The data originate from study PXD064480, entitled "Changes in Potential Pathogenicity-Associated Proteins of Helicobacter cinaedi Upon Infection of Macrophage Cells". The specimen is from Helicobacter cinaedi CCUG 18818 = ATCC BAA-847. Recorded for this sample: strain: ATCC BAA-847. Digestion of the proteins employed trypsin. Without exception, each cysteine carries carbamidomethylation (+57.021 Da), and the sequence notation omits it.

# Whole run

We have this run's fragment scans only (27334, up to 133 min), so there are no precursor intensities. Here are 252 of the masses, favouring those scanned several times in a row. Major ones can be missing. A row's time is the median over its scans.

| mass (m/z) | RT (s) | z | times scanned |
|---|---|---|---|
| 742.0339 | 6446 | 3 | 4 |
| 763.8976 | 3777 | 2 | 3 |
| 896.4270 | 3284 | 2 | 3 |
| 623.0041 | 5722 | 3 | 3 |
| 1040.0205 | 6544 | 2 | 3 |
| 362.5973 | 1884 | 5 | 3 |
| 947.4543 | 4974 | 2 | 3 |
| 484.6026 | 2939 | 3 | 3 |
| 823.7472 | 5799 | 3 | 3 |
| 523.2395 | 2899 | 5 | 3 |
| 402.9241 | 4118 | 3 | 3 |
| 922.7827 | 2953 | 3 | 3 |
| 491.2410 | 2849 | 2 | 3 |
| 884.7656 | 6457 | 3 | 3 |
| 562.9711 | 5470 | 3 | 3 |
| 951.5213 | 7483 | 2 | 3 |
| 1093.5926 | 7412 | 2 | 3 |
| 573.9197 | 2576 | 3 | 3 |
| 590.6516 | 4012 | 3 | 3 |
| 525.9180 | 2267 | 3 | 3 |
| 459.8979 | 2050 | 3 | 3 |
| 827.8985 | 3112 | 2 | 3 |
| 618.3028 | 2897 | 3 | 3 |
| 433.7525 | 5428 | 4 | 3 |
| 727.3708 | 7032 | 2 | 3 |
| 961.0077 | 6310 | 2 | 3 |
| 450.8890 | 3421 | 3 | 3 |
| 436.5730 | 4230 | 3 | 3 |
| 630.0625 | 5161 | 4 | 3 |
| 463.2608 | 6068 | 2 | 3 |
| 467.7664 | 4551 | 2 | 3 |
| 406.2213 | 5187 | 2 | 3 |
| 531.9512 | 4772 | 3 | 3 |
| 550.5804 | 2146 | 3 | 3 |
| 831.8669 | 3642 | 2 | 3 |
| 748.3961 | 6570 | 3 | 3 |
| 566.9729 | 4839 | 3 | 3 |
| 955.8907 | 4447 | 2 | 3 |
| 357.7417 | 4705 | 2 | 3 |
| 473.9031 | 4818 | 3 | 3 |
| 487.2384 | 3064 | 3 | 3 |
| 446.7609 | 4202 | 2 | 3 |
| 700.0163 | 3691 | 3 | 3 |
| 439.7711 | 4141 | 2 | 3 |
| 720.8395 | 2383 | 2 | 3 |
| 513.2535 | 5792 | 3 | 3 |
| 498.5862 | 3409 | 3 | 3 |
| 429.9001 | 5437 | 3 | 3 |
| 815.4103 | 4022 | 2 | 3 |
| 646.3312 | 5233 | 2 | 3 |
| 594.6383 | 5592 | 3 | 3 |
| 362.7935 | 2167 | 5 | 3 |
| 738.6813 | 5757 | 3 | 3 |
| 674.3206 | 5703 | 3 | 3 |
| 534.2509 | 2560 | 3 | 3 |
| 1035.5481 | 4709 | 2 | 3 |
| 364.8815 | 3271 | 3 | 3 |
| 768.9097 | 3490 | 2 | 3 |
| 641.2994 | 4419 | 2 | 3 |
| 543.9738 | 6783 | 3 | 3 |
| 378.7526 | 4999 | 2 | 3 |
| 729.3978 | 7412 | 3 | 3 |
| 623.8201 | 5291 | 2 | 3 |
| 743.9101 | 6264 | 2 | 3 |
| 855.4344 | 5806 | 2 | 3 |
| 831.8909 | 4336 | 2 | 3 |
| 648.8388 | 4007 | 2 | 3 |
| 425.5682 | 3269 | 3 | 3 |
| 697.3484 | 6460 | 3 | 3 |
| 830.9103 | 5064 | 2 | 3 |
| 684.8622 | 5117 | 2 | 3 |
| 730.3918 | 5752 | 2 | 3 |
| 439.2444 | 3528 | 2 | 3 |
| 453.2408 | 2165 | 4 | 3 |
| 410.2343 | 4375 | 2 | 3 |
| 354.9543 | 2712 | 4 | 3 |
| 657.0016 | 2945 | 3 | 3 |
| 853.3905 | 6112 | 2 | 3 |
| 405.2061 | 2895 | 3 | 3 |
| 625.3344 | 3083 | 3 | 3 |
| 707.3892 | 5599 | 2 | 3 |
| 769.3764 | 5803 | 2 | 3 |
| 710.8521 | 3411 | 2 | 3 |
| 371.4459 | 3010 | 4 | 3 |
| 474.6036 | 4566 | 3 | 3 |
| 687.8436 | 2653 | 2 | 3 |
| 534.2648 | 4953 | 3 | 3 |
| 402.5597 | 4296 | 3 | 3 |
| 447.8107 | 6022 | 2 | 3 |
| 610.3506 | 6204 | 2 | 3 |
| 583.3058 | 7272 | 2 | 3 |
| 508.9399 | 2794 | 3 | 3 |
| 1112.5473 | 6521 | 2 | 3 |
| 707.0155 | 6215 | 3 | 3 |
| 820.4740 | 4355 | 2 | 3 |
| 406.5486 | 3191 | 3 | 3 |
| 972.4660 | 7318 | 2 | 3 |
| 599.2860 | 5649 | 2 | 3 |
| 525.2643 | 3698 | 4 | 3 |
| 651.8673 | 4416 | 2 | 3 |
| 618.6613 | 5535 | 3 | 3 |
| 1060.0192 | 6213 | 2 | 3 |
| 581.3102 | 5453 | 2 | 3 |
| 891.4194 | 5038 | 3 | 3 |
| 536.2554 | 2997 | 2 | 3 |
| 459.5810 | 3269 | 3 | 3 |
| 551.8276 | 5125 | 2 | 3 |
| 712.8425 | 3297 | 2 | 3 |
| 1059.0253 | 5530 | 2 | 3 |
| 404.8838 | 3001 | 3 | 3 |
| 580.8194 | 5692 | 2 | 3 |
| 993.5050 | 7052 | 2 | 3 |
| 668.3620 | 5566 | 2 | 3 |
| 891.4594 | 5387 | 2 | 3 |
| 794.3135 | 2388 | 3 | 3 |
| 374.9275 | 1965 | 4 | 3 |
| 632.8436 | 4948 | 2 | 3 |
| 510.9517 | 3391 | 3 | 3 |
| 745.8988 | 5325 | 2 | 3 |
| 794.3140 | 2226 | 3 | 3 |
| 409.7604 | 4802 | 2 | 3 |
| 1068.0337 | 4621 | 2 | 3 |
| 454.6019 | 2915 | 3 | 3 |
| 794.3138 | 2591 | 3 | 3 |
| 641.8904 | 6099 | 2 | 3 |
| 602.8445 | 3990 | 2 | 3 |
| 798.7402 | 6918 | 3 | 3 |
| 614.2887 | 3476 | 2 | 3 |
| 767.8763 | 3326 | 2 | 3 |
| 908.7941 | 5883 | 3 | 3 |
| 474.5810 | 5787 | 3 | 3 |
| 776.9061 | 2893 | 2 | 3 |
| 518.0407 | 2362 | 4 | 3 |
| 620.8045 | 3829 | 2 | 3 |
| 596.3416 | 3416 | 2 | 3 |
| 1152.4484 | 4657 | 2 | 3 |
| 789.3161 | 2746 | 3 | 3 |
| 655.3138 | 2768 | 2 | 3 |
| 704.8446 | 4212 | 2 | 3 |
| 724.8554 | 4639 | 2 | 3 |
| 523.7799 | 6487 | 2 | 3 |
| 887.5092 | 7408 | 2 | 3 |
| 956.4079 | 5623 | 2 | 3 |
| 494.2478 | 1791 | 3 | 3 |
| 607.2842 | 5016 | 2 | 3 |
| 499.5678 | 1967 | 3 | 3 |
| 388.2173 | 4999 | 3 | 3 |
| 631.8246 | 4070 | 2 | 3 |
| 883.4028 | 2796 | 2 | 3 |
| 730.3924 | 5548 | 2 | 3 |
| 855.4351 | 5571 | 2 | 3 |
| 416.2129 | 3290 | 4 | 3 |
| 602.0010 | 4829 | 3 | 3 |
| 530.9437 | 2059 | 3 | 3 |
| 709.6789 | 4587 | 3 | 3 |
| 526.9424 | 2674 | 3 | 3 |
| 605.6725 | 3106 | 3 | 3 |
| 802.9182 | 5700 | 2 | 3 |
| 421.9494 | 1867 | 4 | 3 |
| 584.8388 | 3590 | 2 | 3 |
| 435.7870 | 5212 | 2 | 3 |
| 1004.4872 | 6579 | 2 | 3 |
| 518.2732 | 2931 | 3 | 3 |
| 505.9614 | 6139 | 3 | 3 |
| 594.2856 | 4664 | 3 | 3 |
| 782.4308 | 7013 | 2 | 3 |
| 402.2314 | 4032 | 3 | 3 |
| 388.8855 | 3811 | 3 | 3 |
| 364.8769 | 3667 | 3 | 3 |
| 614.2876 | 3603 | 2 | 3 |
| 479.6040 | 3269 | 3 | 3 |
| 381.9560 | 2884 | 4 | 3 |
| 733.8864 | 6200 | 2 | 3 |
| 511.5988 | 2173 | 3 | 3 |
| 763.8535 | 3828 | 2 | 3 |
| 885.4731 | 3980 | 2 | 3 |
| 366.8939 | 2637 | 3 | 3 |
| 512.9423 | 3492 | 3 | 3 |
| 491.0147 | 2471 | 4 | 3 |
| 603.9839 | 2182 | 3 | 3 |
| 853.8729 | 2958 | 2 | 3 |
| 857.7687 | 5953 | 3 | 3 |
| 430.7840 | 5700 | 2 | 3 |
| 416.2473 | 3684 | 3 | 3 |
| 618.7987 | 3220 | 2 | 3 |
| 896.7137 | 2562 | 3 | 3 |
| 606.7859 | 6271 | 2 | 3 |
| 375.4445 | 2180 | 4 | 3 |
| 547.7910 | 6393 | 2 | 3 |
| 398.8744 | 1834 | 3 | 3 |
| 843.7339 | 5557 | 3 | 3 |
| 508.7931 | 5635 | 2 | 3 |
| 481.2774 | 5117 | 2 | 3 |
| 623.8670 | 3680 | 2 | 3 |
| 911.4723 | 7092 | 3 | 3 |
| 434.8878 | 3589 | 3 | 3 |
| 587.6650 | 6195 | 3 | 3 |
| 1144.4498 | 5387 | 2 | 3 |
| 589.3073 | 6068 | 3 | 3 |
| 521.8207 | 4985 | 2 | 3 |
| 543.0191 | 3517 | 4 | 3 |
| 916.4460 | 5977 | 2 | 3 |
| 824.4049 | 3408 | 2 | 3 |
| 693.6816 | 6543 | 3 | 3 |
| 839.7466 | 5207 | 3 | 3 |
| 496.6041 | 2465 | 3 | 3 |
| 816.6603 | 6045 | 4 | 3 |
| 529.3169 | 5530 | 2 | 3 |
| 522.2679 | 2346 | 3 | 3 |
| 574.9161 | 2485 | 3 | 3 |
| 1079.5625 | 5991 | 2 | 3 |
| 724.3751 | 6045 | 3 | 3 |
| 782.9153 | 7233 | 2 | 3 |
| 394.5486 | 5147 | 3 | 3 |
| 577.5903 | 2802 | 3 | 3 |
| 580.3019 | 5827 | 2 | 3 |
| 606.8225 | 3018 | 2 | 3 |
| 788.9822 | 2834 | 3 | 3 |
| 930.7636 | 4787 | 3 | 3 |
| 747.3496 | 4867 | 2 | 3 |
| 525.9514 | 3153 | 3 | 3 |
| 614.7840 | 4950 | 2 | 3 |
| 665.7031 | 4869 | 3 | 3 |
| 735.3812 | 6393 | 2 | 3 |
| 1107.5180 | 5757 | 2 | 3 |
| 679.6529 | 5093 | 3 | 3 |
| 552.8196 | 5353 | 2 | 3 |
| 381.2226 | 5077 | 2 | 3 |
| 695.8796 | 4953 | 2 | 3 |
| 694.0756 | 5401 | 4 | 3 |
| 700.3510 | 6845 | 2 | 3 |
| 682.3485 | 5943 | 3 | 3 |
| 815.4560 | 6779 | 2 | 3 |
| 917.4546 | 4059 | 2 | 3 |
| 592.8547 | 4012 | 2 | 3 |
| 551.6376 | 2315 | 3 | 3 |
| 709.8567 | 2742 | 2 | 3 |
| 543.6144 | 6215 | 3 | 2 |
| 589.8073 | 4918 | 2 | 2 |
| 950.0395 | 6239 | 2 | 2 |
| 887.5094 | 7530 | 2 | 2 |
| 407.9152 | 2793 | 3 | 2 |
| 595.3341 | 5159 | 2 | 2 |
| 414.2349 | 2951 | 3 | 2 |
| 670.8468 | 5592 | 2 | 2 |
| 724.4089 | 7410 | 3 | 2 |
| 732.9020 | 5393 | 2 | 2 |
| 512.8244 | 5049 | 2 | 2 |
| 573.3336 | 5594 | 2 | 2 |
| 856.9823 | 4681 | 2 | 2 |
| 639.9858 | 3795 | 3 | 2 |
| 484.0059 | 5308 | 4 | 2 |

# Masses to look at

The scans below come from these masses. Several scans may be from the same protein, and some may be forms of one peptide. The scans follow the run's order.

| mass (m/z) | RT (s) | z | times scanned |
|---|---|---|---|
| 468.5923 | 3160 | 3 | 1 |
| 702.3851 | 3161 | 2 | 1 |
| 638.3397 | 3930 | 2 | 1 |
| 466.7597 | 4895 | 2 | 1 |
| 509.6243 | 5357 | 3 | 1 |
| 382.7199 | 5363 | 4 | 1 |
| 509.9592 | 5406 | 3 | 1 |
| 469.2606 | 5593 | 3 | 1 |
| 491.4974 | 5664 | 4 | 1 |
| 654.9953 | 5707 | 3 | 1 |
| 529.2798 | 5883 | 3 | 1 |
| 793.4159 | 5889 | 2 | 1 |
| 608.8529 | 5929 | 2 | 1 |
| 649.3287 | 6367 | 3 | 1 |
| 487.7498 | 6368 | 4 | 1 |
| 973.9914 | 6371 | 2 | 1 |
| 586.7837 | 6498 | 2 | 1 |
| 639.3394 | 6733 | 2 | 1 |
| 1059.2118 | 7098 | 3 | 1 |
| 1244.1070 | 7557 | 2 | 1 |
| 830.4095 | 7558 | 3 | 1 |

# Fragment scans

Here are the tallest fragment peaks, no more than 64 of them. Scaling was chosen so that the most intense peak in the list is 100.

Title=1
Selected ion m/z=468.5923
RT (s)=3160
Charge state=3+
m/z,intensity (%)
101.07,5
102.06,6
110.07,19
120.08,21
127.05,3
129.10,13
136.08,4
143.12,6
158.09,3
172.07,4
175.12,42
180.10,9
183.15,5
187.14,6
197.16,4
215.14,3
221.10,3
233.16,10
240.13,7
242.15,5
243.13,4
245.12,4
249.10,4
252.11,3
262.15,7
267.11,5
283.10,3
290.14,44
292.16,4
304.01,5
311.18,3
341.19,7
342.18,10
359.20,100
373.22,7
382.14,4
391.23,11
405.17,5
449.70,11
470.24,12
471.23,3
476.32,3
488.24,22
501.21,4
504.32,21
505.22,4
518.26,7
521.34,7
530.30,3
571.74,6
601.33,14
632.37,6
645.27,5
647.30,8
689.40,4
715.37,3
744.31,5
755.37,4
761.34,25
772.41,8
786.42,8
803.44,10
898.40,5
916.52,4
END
Putative IDs:
* KYVLQGNLEPSR - 99%
What each peak is:
y1 175.12
y2 262.15
y3 359.20
y3^2+ 180.10
y4 488.24
y5 601.33
y6 715.37
b2 292.16
b3 391.23
b4 504.32
b5 632.37
b6 689.40
b7 803.44
b8 916.52
y1-NH3 158.09
y2-NH3 245.12
y3-H2O 341.19
y3-NH3 342.18
y4-H2O 470.24
y7-NH3 755.37
b3-H2O 373.22
b7-NH3 786.42
a4 476.32
internal-GN 172.07
internal-LE-CO 215.14
internal-LQ 242.15
internal-LE 243.13
Q immonium 101.07
E immonium 102.06
Y immonium 136.08
Probable second peptide in the scan: IFDEHNELDDR (3+, m/z 468.21): y2 290.14, y3 405.17, y4 518.26, y5 647.30, y6 761.34, y7 898.40

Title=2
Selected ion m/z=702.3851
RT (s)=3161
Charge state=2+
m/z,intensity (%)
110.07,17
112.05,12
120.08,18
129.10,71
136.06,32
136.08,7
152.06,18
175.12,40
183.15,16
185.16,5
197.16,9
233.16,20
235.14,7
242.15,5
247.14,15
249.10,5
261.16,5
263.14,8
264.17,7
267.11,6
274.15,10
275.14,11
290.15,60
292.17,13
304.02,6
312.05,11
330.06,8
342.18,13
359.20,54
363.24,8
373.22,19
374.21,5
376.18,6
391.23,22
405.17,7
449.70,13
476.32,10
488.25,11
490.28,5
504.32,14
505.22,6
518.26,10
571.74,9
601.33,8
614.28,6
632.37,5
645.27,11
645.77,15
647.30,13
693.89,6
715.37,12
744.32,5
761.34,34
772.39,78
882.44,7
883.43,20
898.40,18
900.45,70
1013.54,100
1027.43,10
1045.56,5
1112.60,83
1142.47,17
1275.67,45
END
Same neutral mass as scan 1, at another charge and at about the same time. Shared peaks include scan 1's b3, b4, b5, y1, y3, y4, y5 and y6.
Putative IDs:
* KYVLQGNLEPSR - 99%
What each peak is:
y1 175.12
y3 359.20
y4 488.25
y5 601.33
y6 715.37
y7 772.39
y8 900.45
y9 1013.54
y10 1112.60
y11 1275.67
b2 292.17
b3 391.23
b4 504.32
b5 632.37
b9 1045.56
y3-NH3 342.18
y8-H2O 882.44
y8-NH3 883.43
b2-H2O 274.15
b2-NH3 275.14
b3-H2O 373.22
b3-NH3 374.21
a2 264.17
a3 363.24
a4 476.32
internal-YV-CO 235.14
internal-LQ 242.15
internal-YV 263.14
Y immonium 136.08
Probable second peptide in the scan: IFDEHNELDDR (2+, m/z 701.81): b2 261.16, y2 290.15, y3 405.17, y4 518.26, y5 647.30, y6 761.34, y7 898.40, y9 1142.47

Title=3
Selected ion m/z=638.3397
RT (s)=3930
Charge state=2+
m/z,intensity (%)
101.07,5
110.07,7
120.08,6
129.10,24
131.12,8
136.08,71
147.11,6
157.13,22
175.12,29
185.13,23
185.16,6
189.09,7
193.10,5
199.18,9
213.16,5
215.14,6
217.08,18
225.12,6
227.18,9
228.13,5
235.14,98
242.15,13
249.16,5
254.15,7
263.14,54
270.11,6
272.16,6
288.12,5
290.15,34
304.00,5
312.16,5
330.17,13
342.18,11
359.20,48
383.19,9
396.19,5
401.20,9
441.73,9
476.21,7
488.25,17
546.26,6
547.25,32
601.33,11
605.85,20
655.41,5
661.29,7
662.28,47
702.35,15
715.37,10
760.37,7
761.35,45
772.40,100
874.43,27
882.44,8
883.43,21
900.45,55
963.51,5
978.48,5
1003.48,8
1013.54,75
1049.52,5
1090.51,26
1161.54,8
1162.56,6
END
Relative to scan 1, the neutral mass is about 128.09 Da lighter. Recurring here: scan 1's y1, y3, y4, y5 and y6. Shifted by that mass: scan 1's b3 to 263.14 (b2 here).
Putative IDs:
* YVLQGNLEPSR - 99%
What each peak is:
y1 175.12
y3 359.20
y4 488.25
y5 601.33
y6 715.37
y7 772.40
y8 900.45
y9 1013.54
b2 263.14
y3-NH3 342.18
y8-H2O 882.44
y8-NH3 883.43
y8-H2O^2+ 441.73
a2 235.14
internal-VL-CO 185.16
internal-VL 213.16
internal-NL 228.13
internal-LQ 242.15
Q immonium 101.07
Y immonium 136.08

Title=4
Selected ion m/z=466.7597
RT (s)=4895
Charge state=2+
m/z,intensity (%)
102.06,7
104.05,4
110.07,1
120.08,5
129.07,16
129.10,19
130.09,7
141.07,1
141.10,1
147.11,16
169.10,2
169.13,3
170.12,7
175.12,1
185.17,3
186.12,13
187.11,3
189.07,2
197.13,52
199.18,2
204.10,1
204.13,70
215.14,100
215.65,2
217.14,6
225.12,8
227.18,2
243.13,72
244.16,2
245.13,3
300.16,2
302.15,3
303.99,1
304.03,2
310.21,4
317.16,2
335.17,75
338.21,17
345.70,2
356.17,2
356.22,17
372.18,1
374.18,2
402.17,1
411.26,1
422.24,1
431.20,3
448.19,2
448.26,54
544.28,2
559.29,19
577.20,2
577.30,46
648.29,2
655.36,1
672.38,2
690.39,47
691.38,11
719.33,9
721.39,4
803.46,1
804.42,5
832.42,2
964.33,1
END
Putative IDs:
* EILEIMGK - 99%
What each peak is:
y1 147.11
y2 204.13
y3 335.17
y4 448.26
y5 577.30
y6 690.39
y6^2+ 345.70
y7 803.46
b2 243.13
b3 356.22
y1-H2O 129.10
y1-NH3 130.09
y2-H2O 186.12
y2-NH3 187.11
y3-H2O 317.16
y5-H2O 559.29
y6-H2O 672.38
b2-H2O 225.12
b3-H2O 338.21
a1 102.06
a2 215.14
internal-MG 189.07
internal-IL-CO 199.18
internal-IM-CO 217.14
internal-IL 227.18
internal-IM 245.13
internal-IMG 302.15
internal-EIM-H2O 356.17
internal-EIM 374.18
internal-EIMG 431.20
M immonium 104.05

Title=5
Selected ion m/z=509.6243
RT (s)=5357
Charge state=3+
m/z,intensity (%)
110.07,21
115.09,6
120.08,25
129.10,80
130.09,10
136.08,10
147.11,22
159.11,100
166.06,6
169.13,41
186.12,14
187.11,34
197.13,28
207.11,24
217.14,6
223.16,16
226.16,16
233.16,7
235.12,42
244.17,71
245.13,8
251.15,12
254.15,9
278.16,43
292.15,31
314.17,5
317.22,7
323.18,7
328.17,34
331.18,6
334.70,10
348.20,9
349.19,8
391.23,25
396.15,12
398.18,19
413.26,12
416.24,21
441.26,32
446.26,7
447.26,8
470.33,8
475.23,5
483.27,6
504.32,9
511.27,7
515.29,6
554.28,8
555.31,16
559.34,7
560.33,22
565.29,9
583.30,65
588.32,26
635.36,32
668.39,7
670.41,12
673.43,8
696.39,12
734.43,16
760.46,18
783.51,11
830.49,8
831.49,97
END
Putative IDs:
* GKYPHIPVMLFPK - 99%
What each peak is:
y1 147.11
y2 244.17
y3 391.23
y4 504.32
y5 635.36
y6 734.43
y7^2+ 416.24
b2 186.12
b3 349.19
b5 583.30
b5^2+ 292.15
b6 696.39
y1-H2O 129.10
y1-NH3 130.09
y2-H2O 226.16
b3-H2O 331.18
b5-H2O 565.29
a5 555.31
a6 668.39
internal-PVM 328.17
internal-PHI 348.20
internal-YPH 398.18
internal-YPHI 511.27
internal-PVMLF 588.32
H immonium 110.07
F immonium 120.08
Y immonium 136.08

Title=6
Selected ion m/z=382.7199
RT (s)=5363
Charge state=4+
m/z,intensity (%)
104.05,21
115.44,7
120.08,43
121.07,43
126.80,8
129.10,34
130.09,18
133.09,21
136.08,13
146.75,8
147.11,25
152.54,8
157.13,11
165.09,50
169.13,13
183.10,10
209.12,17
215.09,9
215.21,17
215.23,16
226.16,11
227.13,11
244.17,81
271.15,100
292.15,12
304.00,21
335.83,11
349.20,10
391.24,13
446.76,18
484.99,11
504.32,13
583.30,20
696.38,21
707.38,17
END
Putative IDs:
* GKYPHIPVMLFPK as its M+1 isotope - 99%
What each peak is:
y1 147.11
y2 244.17
y3 391.24
y4 504.32
b5 583.30
b5^2+ 292.15
b6 696.38
b8^2+ 446.76
y1-H2O 129.10
y1-NH3 130.09
y2-H2O 226.16
M immonium 104.05
F immonium 120.08
Y immonium 136.08

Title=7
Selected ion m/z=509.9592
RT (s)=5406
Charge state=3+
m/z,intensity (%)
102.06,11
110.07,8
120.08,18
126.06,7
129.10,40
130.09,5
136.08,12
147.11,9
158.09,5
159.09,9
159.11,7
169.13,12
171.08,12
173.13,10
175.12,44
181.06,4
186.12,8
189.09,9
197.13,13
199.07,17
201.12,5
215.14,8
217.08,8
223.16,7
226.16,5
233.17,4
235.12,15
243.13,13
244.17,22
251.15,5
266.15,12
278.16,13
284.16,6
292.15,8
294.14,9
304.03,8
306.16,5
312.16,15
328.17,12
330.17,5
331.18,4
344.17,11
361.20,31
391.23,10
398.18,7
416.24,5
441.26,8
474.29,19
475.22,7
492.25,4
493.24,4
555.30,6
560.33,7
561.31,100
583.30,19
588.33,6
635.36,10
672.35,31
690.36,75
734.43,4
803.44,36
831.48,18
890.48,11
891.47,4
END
Putative IDs:
* GKYPHIPVMLFPK as its M+1 isotope - 99%
What each peak is:
y1 147.11
y2 244.17
y3 391.23
y5 635.36
y6 734.43
y7 831.48
y7^2+ 416.24
b2 186.12
b5 583.30
b5^2+ 292.15
y1-H2O 129.10
y1-NH3 130.09
y2-H2O 226.16
b3-H2O 331.18
a5 555.30
H immonium 110.07
F immonium 120.08
Y immonium 136.08

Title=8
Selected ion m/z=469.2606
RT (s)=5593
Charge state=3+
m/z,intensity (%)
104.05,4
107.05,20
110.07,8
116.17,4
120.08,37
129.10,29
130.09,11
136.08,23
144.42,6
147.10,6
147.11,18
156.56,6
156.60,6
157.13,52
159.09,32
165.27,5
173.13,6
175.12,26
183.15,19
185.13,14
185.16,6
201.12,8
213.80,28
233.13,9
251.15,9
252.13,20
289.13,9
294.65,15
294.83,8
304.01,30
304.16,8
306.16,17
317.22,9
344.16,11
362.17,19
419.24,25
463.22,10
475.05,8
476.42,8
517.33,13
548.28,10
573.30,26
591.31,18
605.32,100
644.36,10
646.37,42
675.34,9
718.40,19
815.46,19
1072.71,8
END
Putative IDs:
* KTPYTPIWLMR - 99%
What each peak is:
y1 175.12
y2 306.16
y3 419.24
y4 605.32
y6 815.46
b5 591.31
y2-NH3 289.13
y4-NH3^2+ 294.65
b5-H2O 573.30
internal-TPY-H2O 344.16
internal-TPY 362.17
internal-TPYT 463.22
M immonium 104.05
Y immonium 136.08
W immonium 159.09

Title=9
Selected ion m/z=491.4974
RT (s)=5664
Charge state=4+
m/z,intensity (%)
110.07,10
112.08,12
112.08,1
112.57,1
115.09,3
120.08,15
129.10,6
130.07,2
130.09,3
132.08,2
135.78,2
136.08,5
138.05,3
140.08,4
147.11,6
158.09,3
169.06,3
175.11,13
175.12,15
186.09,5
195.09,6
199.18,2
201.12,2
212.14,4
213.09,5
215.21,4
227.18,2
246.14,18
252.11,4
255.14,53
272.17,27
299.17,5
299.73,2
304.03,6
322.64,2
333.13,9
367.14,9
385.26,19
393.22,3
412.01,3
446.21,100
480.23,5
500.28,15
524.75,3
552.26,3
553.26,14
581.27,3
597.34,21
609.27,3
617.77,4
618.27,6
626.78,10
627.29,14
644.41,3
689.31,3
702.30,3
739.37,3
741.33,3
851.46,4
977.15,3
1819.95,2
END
Putative IDs:
* DGGHIFNLGHGM(+15.99)LPDLPR as its M+1 isotope - 99%
What each peak is:
y1 175.12
y2 272.17
y3 385.26
y4 500.28
y5 597.34
y5^2+ 299.17
b4 367.14
b5 480.23
b6 627.29
b7 741.33
b10^2+ 524.75
b11^2+ 553.26
b12^2+ 626.78
y1-NH3 158.09
y2-NH3 255.14
b12-H2O^2+ 617.77
b12-NH3^2+ 618.27
internal-GH 195.09
internal-PD 213.09
internal-GGH 252.11
H immonium 110.07
F immonium 120.08

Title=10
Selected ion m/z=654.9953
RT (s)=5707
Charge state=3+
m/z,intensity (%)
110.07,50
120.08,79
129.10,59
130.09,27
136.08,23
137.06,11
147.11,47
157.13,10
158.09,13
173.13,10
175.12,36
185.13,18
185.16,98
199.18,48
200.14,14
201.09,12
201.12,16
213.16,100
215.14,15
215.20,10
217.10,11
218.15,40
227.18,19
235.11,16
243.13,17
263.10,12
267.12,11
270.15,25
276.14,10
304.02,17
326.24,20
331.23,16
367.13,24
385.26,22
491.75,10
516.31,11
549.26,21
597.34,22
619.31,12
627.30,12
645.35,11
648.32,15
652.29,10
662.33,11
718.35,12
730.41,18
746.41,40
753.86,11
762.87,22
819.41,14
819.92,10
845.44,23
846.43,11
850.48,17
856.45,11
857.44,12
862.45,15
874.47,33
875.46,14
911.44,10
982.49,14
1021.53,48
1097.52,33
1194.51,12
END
Putative IDs:
* DGGHIFNLGHGM(+15.99)LPDLPR as its M+1 isotope - 50%
What each peak is:
y1 175.12
y3 385.26
y5 597.34
b4 367.13
b9 911.44
y1-NH3 158.09
y8-CH4SO 850.48
H immonium 110.07
F immonium 120.08

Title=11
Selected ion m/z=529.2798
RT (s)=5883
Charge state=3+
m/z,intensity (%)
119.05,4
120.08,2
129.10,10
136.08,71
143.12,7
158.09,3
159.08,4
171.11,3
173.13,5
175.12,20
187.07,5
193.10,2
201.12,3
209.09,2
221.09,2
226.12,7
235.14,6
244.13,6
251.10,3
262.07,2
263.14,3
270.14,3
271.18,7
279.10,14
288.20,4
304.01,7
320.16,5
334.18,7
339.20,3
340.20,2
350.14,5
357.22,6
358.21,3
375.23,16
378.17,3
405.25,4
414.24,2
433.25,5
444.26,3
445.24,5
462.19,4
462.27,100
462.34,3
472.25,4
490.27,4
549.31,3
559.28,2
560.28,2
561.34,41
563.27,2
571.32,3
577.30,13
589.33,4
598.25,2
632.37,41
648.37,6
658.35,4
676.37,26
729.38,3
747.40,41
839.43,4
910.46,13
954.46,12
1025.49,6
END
Putative IDs:
* DKLGYVYDAVSSIR - 99%
What each peak is:
y1 175.12
y2 288.20
y3 375.23
y4 462.27
y5 561.34
y6 632.37
y7 747.40
y8 910.46
b2 244.13
b3 357.22
b4 414.24
b5 577.30
b6 676.37
b7 839.43
b8 954.46
b9 1025.49
y1-NH3 158.09
y2-NH3 271.18
y3-NH3 358.21
y4-H2O 444.26
y4-NH3 445.24
b2-H2O 226.12
b3-H2O 339.20
b5-H2O 559.28
b5-NH3 560.28
b6-H2O 658.35
a5 549.31
a6 648.37
internal-LG-CO 143.12
internal-DA-CO 159.08
internal-LG 171.11
internal-SI-CO 173.13
internal-DA 187.07
internal-GY-CO 193.10
internal-SI 201.12
internal-GY 221.09
internal-YV-CO 235.14
internal-YD-CO 251.10
internal-YV 263.14
internal-YD 279.10
internal-GYV 320.16
internal-LGY 334.18
internal-YDA 350.14
internal-VYD 378.17
internal-LGYV 433.25
Y immonium 136.08

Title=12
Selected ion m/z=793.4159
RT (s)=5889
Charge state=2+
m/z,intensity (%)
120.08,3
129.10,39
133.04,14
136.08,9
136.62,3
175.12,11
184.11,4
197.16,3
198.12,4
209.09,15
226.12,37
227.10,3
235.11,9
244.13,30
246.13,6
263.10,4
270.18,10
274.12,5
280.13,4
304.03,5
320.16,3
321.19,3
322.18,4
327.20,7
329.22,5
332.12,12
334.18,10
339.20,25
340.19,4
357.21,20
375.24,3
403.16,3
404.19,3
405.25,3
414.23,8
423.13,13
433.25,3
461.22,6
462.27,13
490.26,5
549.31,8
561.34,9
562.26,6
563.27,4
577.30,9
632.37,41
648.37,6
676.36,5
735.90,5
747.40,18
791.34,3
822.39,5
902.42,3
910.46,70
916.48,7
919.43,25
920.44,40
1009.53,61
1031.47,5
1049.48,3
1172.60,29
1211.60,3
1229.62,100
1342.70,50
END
Same neutral mass as scan 11, in a different charge state and at about the same time. The peaks in common include that scan's b5, b6, y1, y3, y5, y6, y7 and y8.
Putative IDs:
* DKLGYVYDAVSSIR - 99%
What each peak is:
y1 175.12
y3 375.24
y5 561.34
y6 632.37
y7 747.40
y8 910.46
y9 1009.53
y10 1172.60
y11 1229.62
y12 1342.70
y13^2+ 735.90
b2 244.13
b3 357.21
b4 414.23
b5 577.30
b6 676.36
b11 1211.60
b2-H2O 226.12
b2-NH3 227.10
b3-H2O 339.20
a3 329.22
a5 549.31
a6 648.37
internal-GYV 320.16
internal-LGY 334.18
internal-LGYV 433.25
internal-KLGY 462.27
Y immonium 136.08

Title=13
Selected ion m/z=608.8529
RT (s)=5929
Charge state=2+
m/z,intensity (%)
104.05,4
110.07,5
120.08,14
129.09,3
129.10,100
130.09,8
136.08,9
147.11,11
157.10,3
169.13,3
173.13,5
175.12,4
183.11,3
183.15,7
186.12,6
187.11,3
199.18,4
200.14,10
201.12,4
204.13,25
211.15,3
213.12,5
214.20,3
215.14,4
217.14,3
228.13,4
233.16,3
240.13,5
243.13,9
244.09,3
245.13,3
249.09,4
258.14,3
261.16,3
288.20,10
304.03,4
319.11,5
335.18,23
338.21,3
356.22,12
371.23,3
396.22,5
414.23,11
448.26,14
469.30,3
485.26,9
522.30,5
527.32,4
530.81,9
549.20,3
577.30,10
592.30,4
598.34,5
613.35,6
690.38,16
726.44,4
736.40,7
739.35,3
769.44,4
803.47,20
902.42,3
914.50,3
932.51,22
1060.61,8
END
Relative to scan 4, the neutral mass is about 284.19 Da heavier. The peaks in common include that scan's y1, y2, y3, y4, y5, y6 and y7. Moved by the same mass: that scan's b2 to 527.32 (b5 here).
Putative IDs:
* GVKEILEIMGK - 99%
What each peak is:
y1 147.11
y2 204.13
y3 335.18
y4 448.26
y5 577.30
y6 690.38
y7 803.47
y8 932.51
y9 1060.61
y9^2+ 530.81
b2 157.10
b4 414.23
b5 527.32
b7 769.44
y1-NH3 130.09
y2-H2O 186.12
y2-NH3 187.11
y8-H2O 914.50
y9-NH3^2+ 522.30
b4-H2O 396.22
a2 129.10
internal-EI-CO 215.14
internal-IM-CO 217.14
internal-KE-H2O 240.13
internal-EI 243.13
internal-IM 245.13
internal-KE 258.14
internal-EIL-H2O 338.21
internal-EIL 356.22
internal-KEI 371.23
internal-ILEI 469.30
internal-EILE 485.26
M immonium 104.05

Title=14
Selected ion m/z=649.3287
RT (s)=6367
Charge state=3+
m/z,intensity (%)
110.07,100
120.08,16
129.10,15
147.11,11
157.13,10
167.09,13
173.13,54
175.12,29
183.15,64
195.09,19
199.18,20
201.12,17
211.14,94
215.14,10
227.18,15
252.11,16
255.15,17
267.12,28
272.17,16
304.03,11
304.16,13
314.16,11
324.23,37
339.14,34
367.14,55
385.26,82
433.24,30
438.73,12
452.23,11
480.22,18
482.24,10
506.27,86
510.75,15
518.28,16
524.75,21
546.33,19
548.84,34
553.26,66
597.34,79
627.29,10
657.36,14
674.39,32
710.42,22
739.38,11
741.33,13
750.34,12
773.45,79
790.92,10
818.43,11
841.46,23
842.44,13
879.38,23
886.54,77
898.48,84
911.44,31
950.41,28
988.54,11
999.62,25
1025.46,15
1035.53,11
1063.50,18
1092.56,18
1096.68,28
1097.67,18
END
Putative IDs:
* DGGHIFNLGHGMLPDLPR - 99%
What each peak is:
y1 175.12
y2 272.17
y3 385.26
y5 597.34
y6 710.42
y7 841.46
y8 898.48
y9^2+ 518.28
y10 1092.56
b4 367.14
b5 480.22
b6 627.29
b7 741.33
b9 911.44
b10^2+ 524.75
b11^2+ 553.26
y2-NH3 255.15
a4 339.14
a5 452.23
internal-GGH 252.11
H immonium 110.07
F immonium 120.08
Probable second peptide in the scan: SIPLIVQISQAK (2+, m/z 648.90): y1 147.11, b2 201.12, y4 433.24, y5 546.33, y6 674.39, y7 773.45, y8 886.54, y9 999.62, y10 1096.68

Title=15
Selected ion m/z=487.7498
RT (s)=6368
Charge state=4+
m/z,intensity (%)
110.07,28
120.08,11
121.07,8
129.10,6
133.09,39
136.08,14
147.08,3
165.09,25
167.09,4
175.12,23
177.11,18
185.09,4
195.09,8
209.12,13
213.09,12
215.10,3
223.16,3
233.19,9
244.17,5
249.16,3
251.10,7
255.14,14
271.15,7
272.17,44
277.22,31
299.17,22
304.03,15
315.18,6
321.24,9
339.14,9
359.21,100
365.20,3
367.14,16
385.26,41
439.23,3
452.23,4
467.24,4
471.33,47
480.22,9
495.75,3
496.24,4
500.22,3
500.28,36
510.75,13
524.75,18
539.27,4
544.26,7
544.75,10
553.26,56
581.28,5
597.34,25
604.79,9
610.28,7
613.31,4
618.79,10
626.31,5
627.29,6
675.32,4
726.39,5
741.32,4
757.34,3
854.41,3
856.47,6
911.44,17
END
Putative IDs:
* DGGHIFNLGHGMLPDLPR as its M+2 isotope - 99%
What each peak is:
y1 175.12
y2 272.17
y3 385.26
y4 500.28
y5 597.34
y5^2+ 299.17
b4 367.14
b5 480.22
b6 627.29
b7 741.32
b8 854.41
b9 911.44
b10^2+ 524.75
b11^2+ 553.26
b12^2+ 618.79
b13^2+ 675.32
y2-NH3 255.14
b11-H2O^2+ 544.26
b11-NH3^2+ 544.75
a4 339.14
a5 452.23
internal-GH-CO 167.09
internal-PD-CO 185.09
internal-GH 195.09
internal-PD 213.09
H immonium 110.07
F immonium 120.08

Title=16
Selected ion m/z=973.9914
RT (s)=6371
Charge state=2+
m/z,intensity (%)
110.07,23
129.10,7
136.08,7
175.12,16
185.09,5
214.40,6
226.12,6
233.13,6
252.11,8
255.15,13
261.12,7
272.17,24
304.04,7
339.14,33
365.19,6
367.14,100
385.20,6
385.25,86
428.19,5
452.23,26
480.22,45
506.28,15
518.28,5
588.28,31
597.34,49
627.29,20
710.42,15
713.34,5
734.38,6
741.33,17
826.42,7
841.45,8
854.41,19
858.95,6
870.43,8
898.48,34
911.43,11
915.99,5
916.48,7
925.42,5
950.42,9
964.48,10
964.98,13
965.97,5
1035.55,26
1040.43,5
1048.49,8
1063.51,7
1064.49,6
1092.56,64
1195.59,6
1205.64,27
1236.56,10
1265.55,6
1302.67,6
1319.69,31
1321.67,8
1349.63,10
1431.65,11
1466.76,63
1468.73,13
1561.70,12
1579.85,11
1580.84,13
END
Putative IDs:
* DGGHIFNLGHGMLPDLPR as its M+1 isotope - 99%
What each peak is:
y1 175.12
y2 272.17
y3 385.25
y5 597.34
y6 710.42
y7 841.45
y8 898.48
y9 1035.55
y9^2+ 518.28
y10 1092.56
y11 1205.64
y12 1319.69
y13 1466.76
y14 1579.85
y15^2+ 858.95
y17^2+ 915.99
b4 367.14
b5 480.22
b6 627.29
b7 741.33
b8 854.41
b9 911.43
b10 1048.49
b12 1236.56
b13 1349.63
b15 1561.70
y2-NH3 255.15
y12-NH3 1302.67
a4 339.14
a5 452.23
a7 713.34
a8 826.42
parent-H2O^2+ 964.48
parent-NH3^2+ 964.98
internal-GGH 252.11
internal-GGHI 365.19
H immonium 110.07
y14 isotope 1580.84

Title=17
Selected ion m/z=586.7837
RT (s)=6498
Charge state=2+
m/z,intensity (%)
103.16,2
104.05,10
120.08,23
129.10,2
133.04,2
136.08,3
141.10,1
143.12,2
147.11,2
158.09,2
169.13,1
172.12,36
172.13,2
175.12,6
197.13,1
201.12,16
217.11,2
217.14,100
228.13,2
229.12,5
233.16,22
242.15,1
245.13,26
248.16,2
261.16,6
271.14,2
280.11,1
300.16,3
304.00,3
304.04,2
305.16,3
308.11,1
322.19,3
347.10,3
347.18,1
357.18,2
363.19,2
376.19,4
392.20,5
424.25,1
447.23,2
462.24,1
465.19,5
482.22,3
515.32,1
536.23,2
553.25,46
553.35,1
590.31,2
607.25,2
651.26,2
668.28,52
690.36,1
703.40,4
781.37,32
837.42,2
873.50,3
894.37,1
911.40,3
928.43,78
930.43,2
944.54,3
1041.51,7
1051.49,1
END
Putative IDs:
* MIFIDACFR - 99%
What each peak is:
y1 175.12
y2 322.19
y3 482.22
y4 553.25
y5 668.28
y6 781.37
y7 928.43
y8 1041.51
b2 245.13
b3 392.20
y1-NH3 158.09
y2-NH3 305.16
y3-NH3 465.19
y4-NH3 536.23
y5-NH3 651.26
y7-NH3 911.40
a2 217.14
internal-IF-CO 233.16
internal-IF 261.16
internal-CF-CO 280.11
internal-CF 308.11
internal-DAC 347.10
internal-FID 376.19
M immonium 104.05
F immonium 120.08
C(cam) immonium 133.04
Probable second peptide in the scan: DIAGILNIDTK (2+, m/z 586.83): y1 147.11, b2 229.12, y2 248.16, b3 300.16, b4 357.18, y3 363.19, y5 590.31, y6 703.40, y8 873.50, y9 944.54

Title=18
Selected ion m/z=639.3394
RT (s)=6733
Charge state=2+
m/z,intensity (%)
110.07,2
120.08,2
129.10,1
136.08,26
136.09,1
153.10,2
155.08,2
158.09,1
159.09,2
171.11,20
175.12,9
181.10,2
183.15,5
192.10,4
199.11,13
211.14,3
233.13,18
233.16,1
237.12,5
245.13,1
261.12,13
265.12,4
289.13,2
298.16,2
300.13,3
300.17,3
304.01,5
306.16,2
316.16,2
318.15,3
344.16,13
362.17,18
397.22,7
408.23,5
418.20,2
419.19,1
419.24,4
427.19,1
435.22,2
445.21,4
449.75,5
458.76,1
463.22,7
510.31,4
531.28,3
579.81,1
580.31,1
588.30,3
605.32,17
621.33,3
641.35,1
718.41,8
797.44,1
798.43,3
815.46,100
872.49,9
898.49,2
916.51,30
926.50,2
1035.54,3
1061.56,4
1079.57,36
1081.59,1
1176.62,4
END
Compared with scan 8, this peptide measures about 128.10 Da lighter. Shared peaks include that scan's y1, y2, y3, y4 and y6. Shifted by that mass: that scan's b5 to 463.22 (b4 here).
Putative IDs:
* TPYTPIWLMR - 99%
What each peak is:
y1 175.12
y2 306.16
y3 419.24
y4 605.32
y5 718.41
y6 815.46
y6^2+ 408.23
y7 916.51
y7^2+ 458.76
y8 1079.57
y9 1176.62
b2 199.11
b3 362.17
b4 463.22
y1-NH3 158.09
y2-NH3 289.13
y4-NH3 588.30
y6-NH3 798.43
y7-H2O 898.49
y7-H2O^2+ 449.75
y8-H2O 1061.56
y8-H2O^2+ 531.28
y9-H2O^2+ 579.81
y9-NH3^2+ 580.31
b2-H2O 181.10
b3-H2O 344.16
b4-H2O 445.21
a2 171.11
a4 435.22
internal-PI-CO 183.15
internal-PI 211.14
internal-PY-CO 233.13
internal-YT-CO 237.12
internal-LM 245.13
internal-PY 261.12
internal-YT 265.12
internal-IW 300.17
internal-PIW 397.22
internal-PIWL 510.31
internal-PIWLM 641.35
Y immonium 136.08
W immonium 159.09

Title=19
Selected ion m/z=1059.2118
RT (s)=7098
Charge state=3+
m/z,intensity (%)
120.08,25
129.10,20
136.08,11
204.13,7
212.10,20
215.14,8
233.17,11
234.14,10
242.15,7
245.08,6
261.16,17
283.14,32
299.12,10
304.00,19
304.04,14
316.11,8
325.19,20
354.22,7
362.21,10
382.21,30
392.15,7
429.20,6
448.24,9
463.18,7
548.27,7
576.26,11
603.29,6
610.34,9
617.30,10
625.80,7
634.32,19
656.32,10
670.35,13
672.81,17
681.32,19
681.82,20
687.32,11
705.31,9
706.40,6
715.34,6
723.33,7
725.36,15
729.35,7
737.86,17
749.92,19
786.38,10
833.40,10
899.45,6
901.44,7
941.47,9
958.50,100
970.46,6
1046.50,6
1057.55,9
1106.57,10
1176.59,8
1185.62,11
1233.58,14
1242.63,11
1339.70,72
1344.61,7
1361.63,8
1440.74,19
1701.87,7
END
Putative IDs: unidentified

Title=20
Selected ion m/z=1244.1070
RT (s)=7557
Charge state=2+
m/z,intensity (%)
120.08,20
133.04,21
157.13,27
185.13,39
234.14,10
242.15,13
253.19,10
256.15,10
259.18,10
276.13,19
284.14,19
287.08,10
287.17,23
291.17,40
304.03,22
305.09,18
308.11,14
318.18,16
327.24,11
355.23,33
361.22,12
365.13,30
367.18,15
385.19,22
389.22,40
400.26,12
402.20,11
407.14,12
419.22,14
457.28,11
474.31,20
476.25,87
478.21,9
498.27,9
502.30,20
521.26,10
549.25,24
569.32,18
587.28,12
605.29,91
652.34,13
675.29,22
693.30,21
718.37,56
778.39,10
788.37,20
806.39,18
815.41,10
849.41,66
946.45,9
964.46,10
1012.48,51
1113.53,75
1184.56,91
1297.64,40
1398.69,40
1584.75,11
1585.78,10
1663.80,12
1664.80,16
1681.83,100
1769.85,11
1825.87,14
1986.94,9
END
Putative IDs:
* ALIGFCGSPWTLATYMIEGQGSK - 99%
What each peak is:
y2 234.14
y3 291.17
y4 419.22
y5 476.25
y6 605.29
y7 718.37
y8 849.41
y9 1012.48
y10 1113.53
y11 1184.56
y12 1297.64
y13 1398.69
y15 1681.83
y17 1825.87
b2 185.13
b4 355.23
b5 502.30
b8 806.39
b16 1769.85
y4-NH3 402.20
y6-H2O 587.28
y15-H2O 1663.80
y15-NH3 1664.80
b8-H2O 788.37
a2 157.13
a4 327.24
a5 474.31
a8 778.39
internal-PW-CO 256.15
internal-PW 284.14
internal-CGS-H2O 287.08
internal-CGS 305.09
internal-FC 308.11
internal-IGF 318.18
internal-GFC 365.13
internal-PWT-H2O 367.18
internal-PWT 385.19
internal-IGFC 478.21
internal-PWTL 498.27
F immonium 120.08
C(cam) immonium 133.04

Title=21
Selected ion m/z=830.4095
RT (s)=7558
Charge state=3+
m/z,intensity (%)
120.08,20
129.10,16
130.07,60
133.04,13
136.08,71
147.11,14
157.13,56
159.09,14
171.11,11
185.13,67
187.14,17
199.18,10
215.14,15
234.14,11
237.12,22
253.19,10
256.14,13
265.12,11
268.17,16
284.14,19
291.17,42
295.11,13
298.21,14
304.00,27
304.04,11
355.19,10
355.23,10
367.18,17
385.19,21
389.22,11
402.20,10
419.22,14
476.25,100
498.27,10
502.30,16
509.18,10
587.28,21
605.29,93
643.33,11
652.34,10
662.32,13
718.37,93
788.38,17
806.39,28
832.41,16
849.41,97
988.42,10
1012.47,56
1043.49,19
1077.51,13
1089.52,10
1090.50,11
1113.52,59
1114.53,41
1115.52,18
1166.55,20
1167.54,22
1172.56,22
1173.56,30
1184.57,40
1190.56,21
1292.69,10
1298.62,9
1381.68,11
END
Putative IDs:
* ALIGFCGSPWTLATYMIEGQGSK as its M+2 isotope - 99%
What each peak is:
y1 147.11
y2 234.14
y3 291.17
y4 419.22
y5 476.25
y6 605.29
y7 718.37
y8 849.41
y9 1012.47
y10 1113.52
y11 1184.57
b2 185.13
b3 298.21
b4 355.23
b5 502.30
b8 806.39
b10 1089.52
b11 1190.56
y1-H2O 129.10
y4-NH3 402.20
y6-H2O 587.28
y11-H2O 1166.55
y11-NH3 1167.54
y13-NH3 1381.68
y15-H2O^2+ 832.41
b8-H2O 788.38
b11-H2O 1172.56
a2 157.13
internal-IG 171.11
internal-TL-CO 187.14
internal-TL 215.14
internal-TY-CO 237.12
internal-PW-CO 256.14
internal-TY 265.12
internal-PW 284.14
internal-YM 295.11
internal-PWT-H2O 367.18
internal-PWT 385.19
internal-PWTL 498.27
F immonium 120.08
C(cam) immonium 133.04
Y immonium 136.08
W immonium 159.09
b11-H2O isotope 1173.56

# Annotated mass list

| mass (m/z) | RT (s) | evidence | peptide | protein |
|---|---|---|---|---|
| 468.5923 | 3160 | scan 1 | KYVLQGNLEPSR | hemE |
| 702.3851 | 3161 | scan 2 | KYVLQGNLEPSR | hemE |
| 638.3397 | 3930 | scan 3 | YVLQGNLEPSR | hemE |
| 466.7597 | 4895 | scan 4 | EILEIMGK | hemE |
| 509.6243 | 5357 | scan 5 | GKYPHIPVMLFPK | hemE |
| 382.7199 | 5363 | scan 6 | GKYPHIPVMLFPK as its M+1 isotope | hemE |
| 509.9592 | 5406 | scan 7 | GKYPHIPVMLFPK as its M+1 isotope | hemE |
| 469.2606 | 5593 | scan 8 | KTPYTPIWLMR | hemE |
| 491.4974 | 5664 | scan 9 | DGGHIFNLGHGM(+15.99)LPDLPR as its M+1 isotope | hemE |
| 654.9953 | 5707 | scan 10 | DGGHIFNLGHGM(+15.99)LPDLPR as its M+1 isotope (only a guess) | hemE, if the peptide is right |
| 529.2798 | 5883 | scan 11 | DKLGYVYDAVSSIR | hemE |
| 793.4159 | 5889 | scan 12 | DKLGYVYDAVSSIR | hemE |
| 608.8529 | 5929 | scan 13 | GVKEILEIMGK | hemE |
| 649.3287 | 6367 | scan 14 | DGGHIFNLGHGMLPDLPR | hemE |
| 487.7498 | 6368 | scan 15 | DGGHIFNLGHGMLPDLPR as its M+2 isotope | hemE |
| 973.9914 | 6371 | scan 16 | DGGHIFNLGHGMLPDLPR as its M+1 isotope | hemE |
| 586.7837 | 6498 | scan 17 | MIFIDACFR | hemE |
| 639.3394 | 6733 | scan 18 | TPYTPIWLMR | hemE |
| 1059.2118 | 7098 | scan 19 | not assigned | - |
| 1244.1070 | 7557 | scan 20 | ALIGFCGSPWTLATYMIEGQGSK | hemE |
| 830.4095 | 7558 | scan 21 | ALIGFCGSPWTLATYMIEGQGSK as its M+2 isotope | hemE |

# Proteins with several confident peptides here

- Scans 1, 2, 3, 4, 5, 6, 7, 8, 9, 11, 12, 13, 14, 15, 16, 17, 18, 20 and 21: 11 peptides of Uroporphyrinogen decarboxylase (hemE, A0AAI8QG56). These scans cover residues 1-9, 11-21, 111-124, 132-154, 228-240, 274-285 and 295-323 of its 339 residues. Scan 10 may belong here too.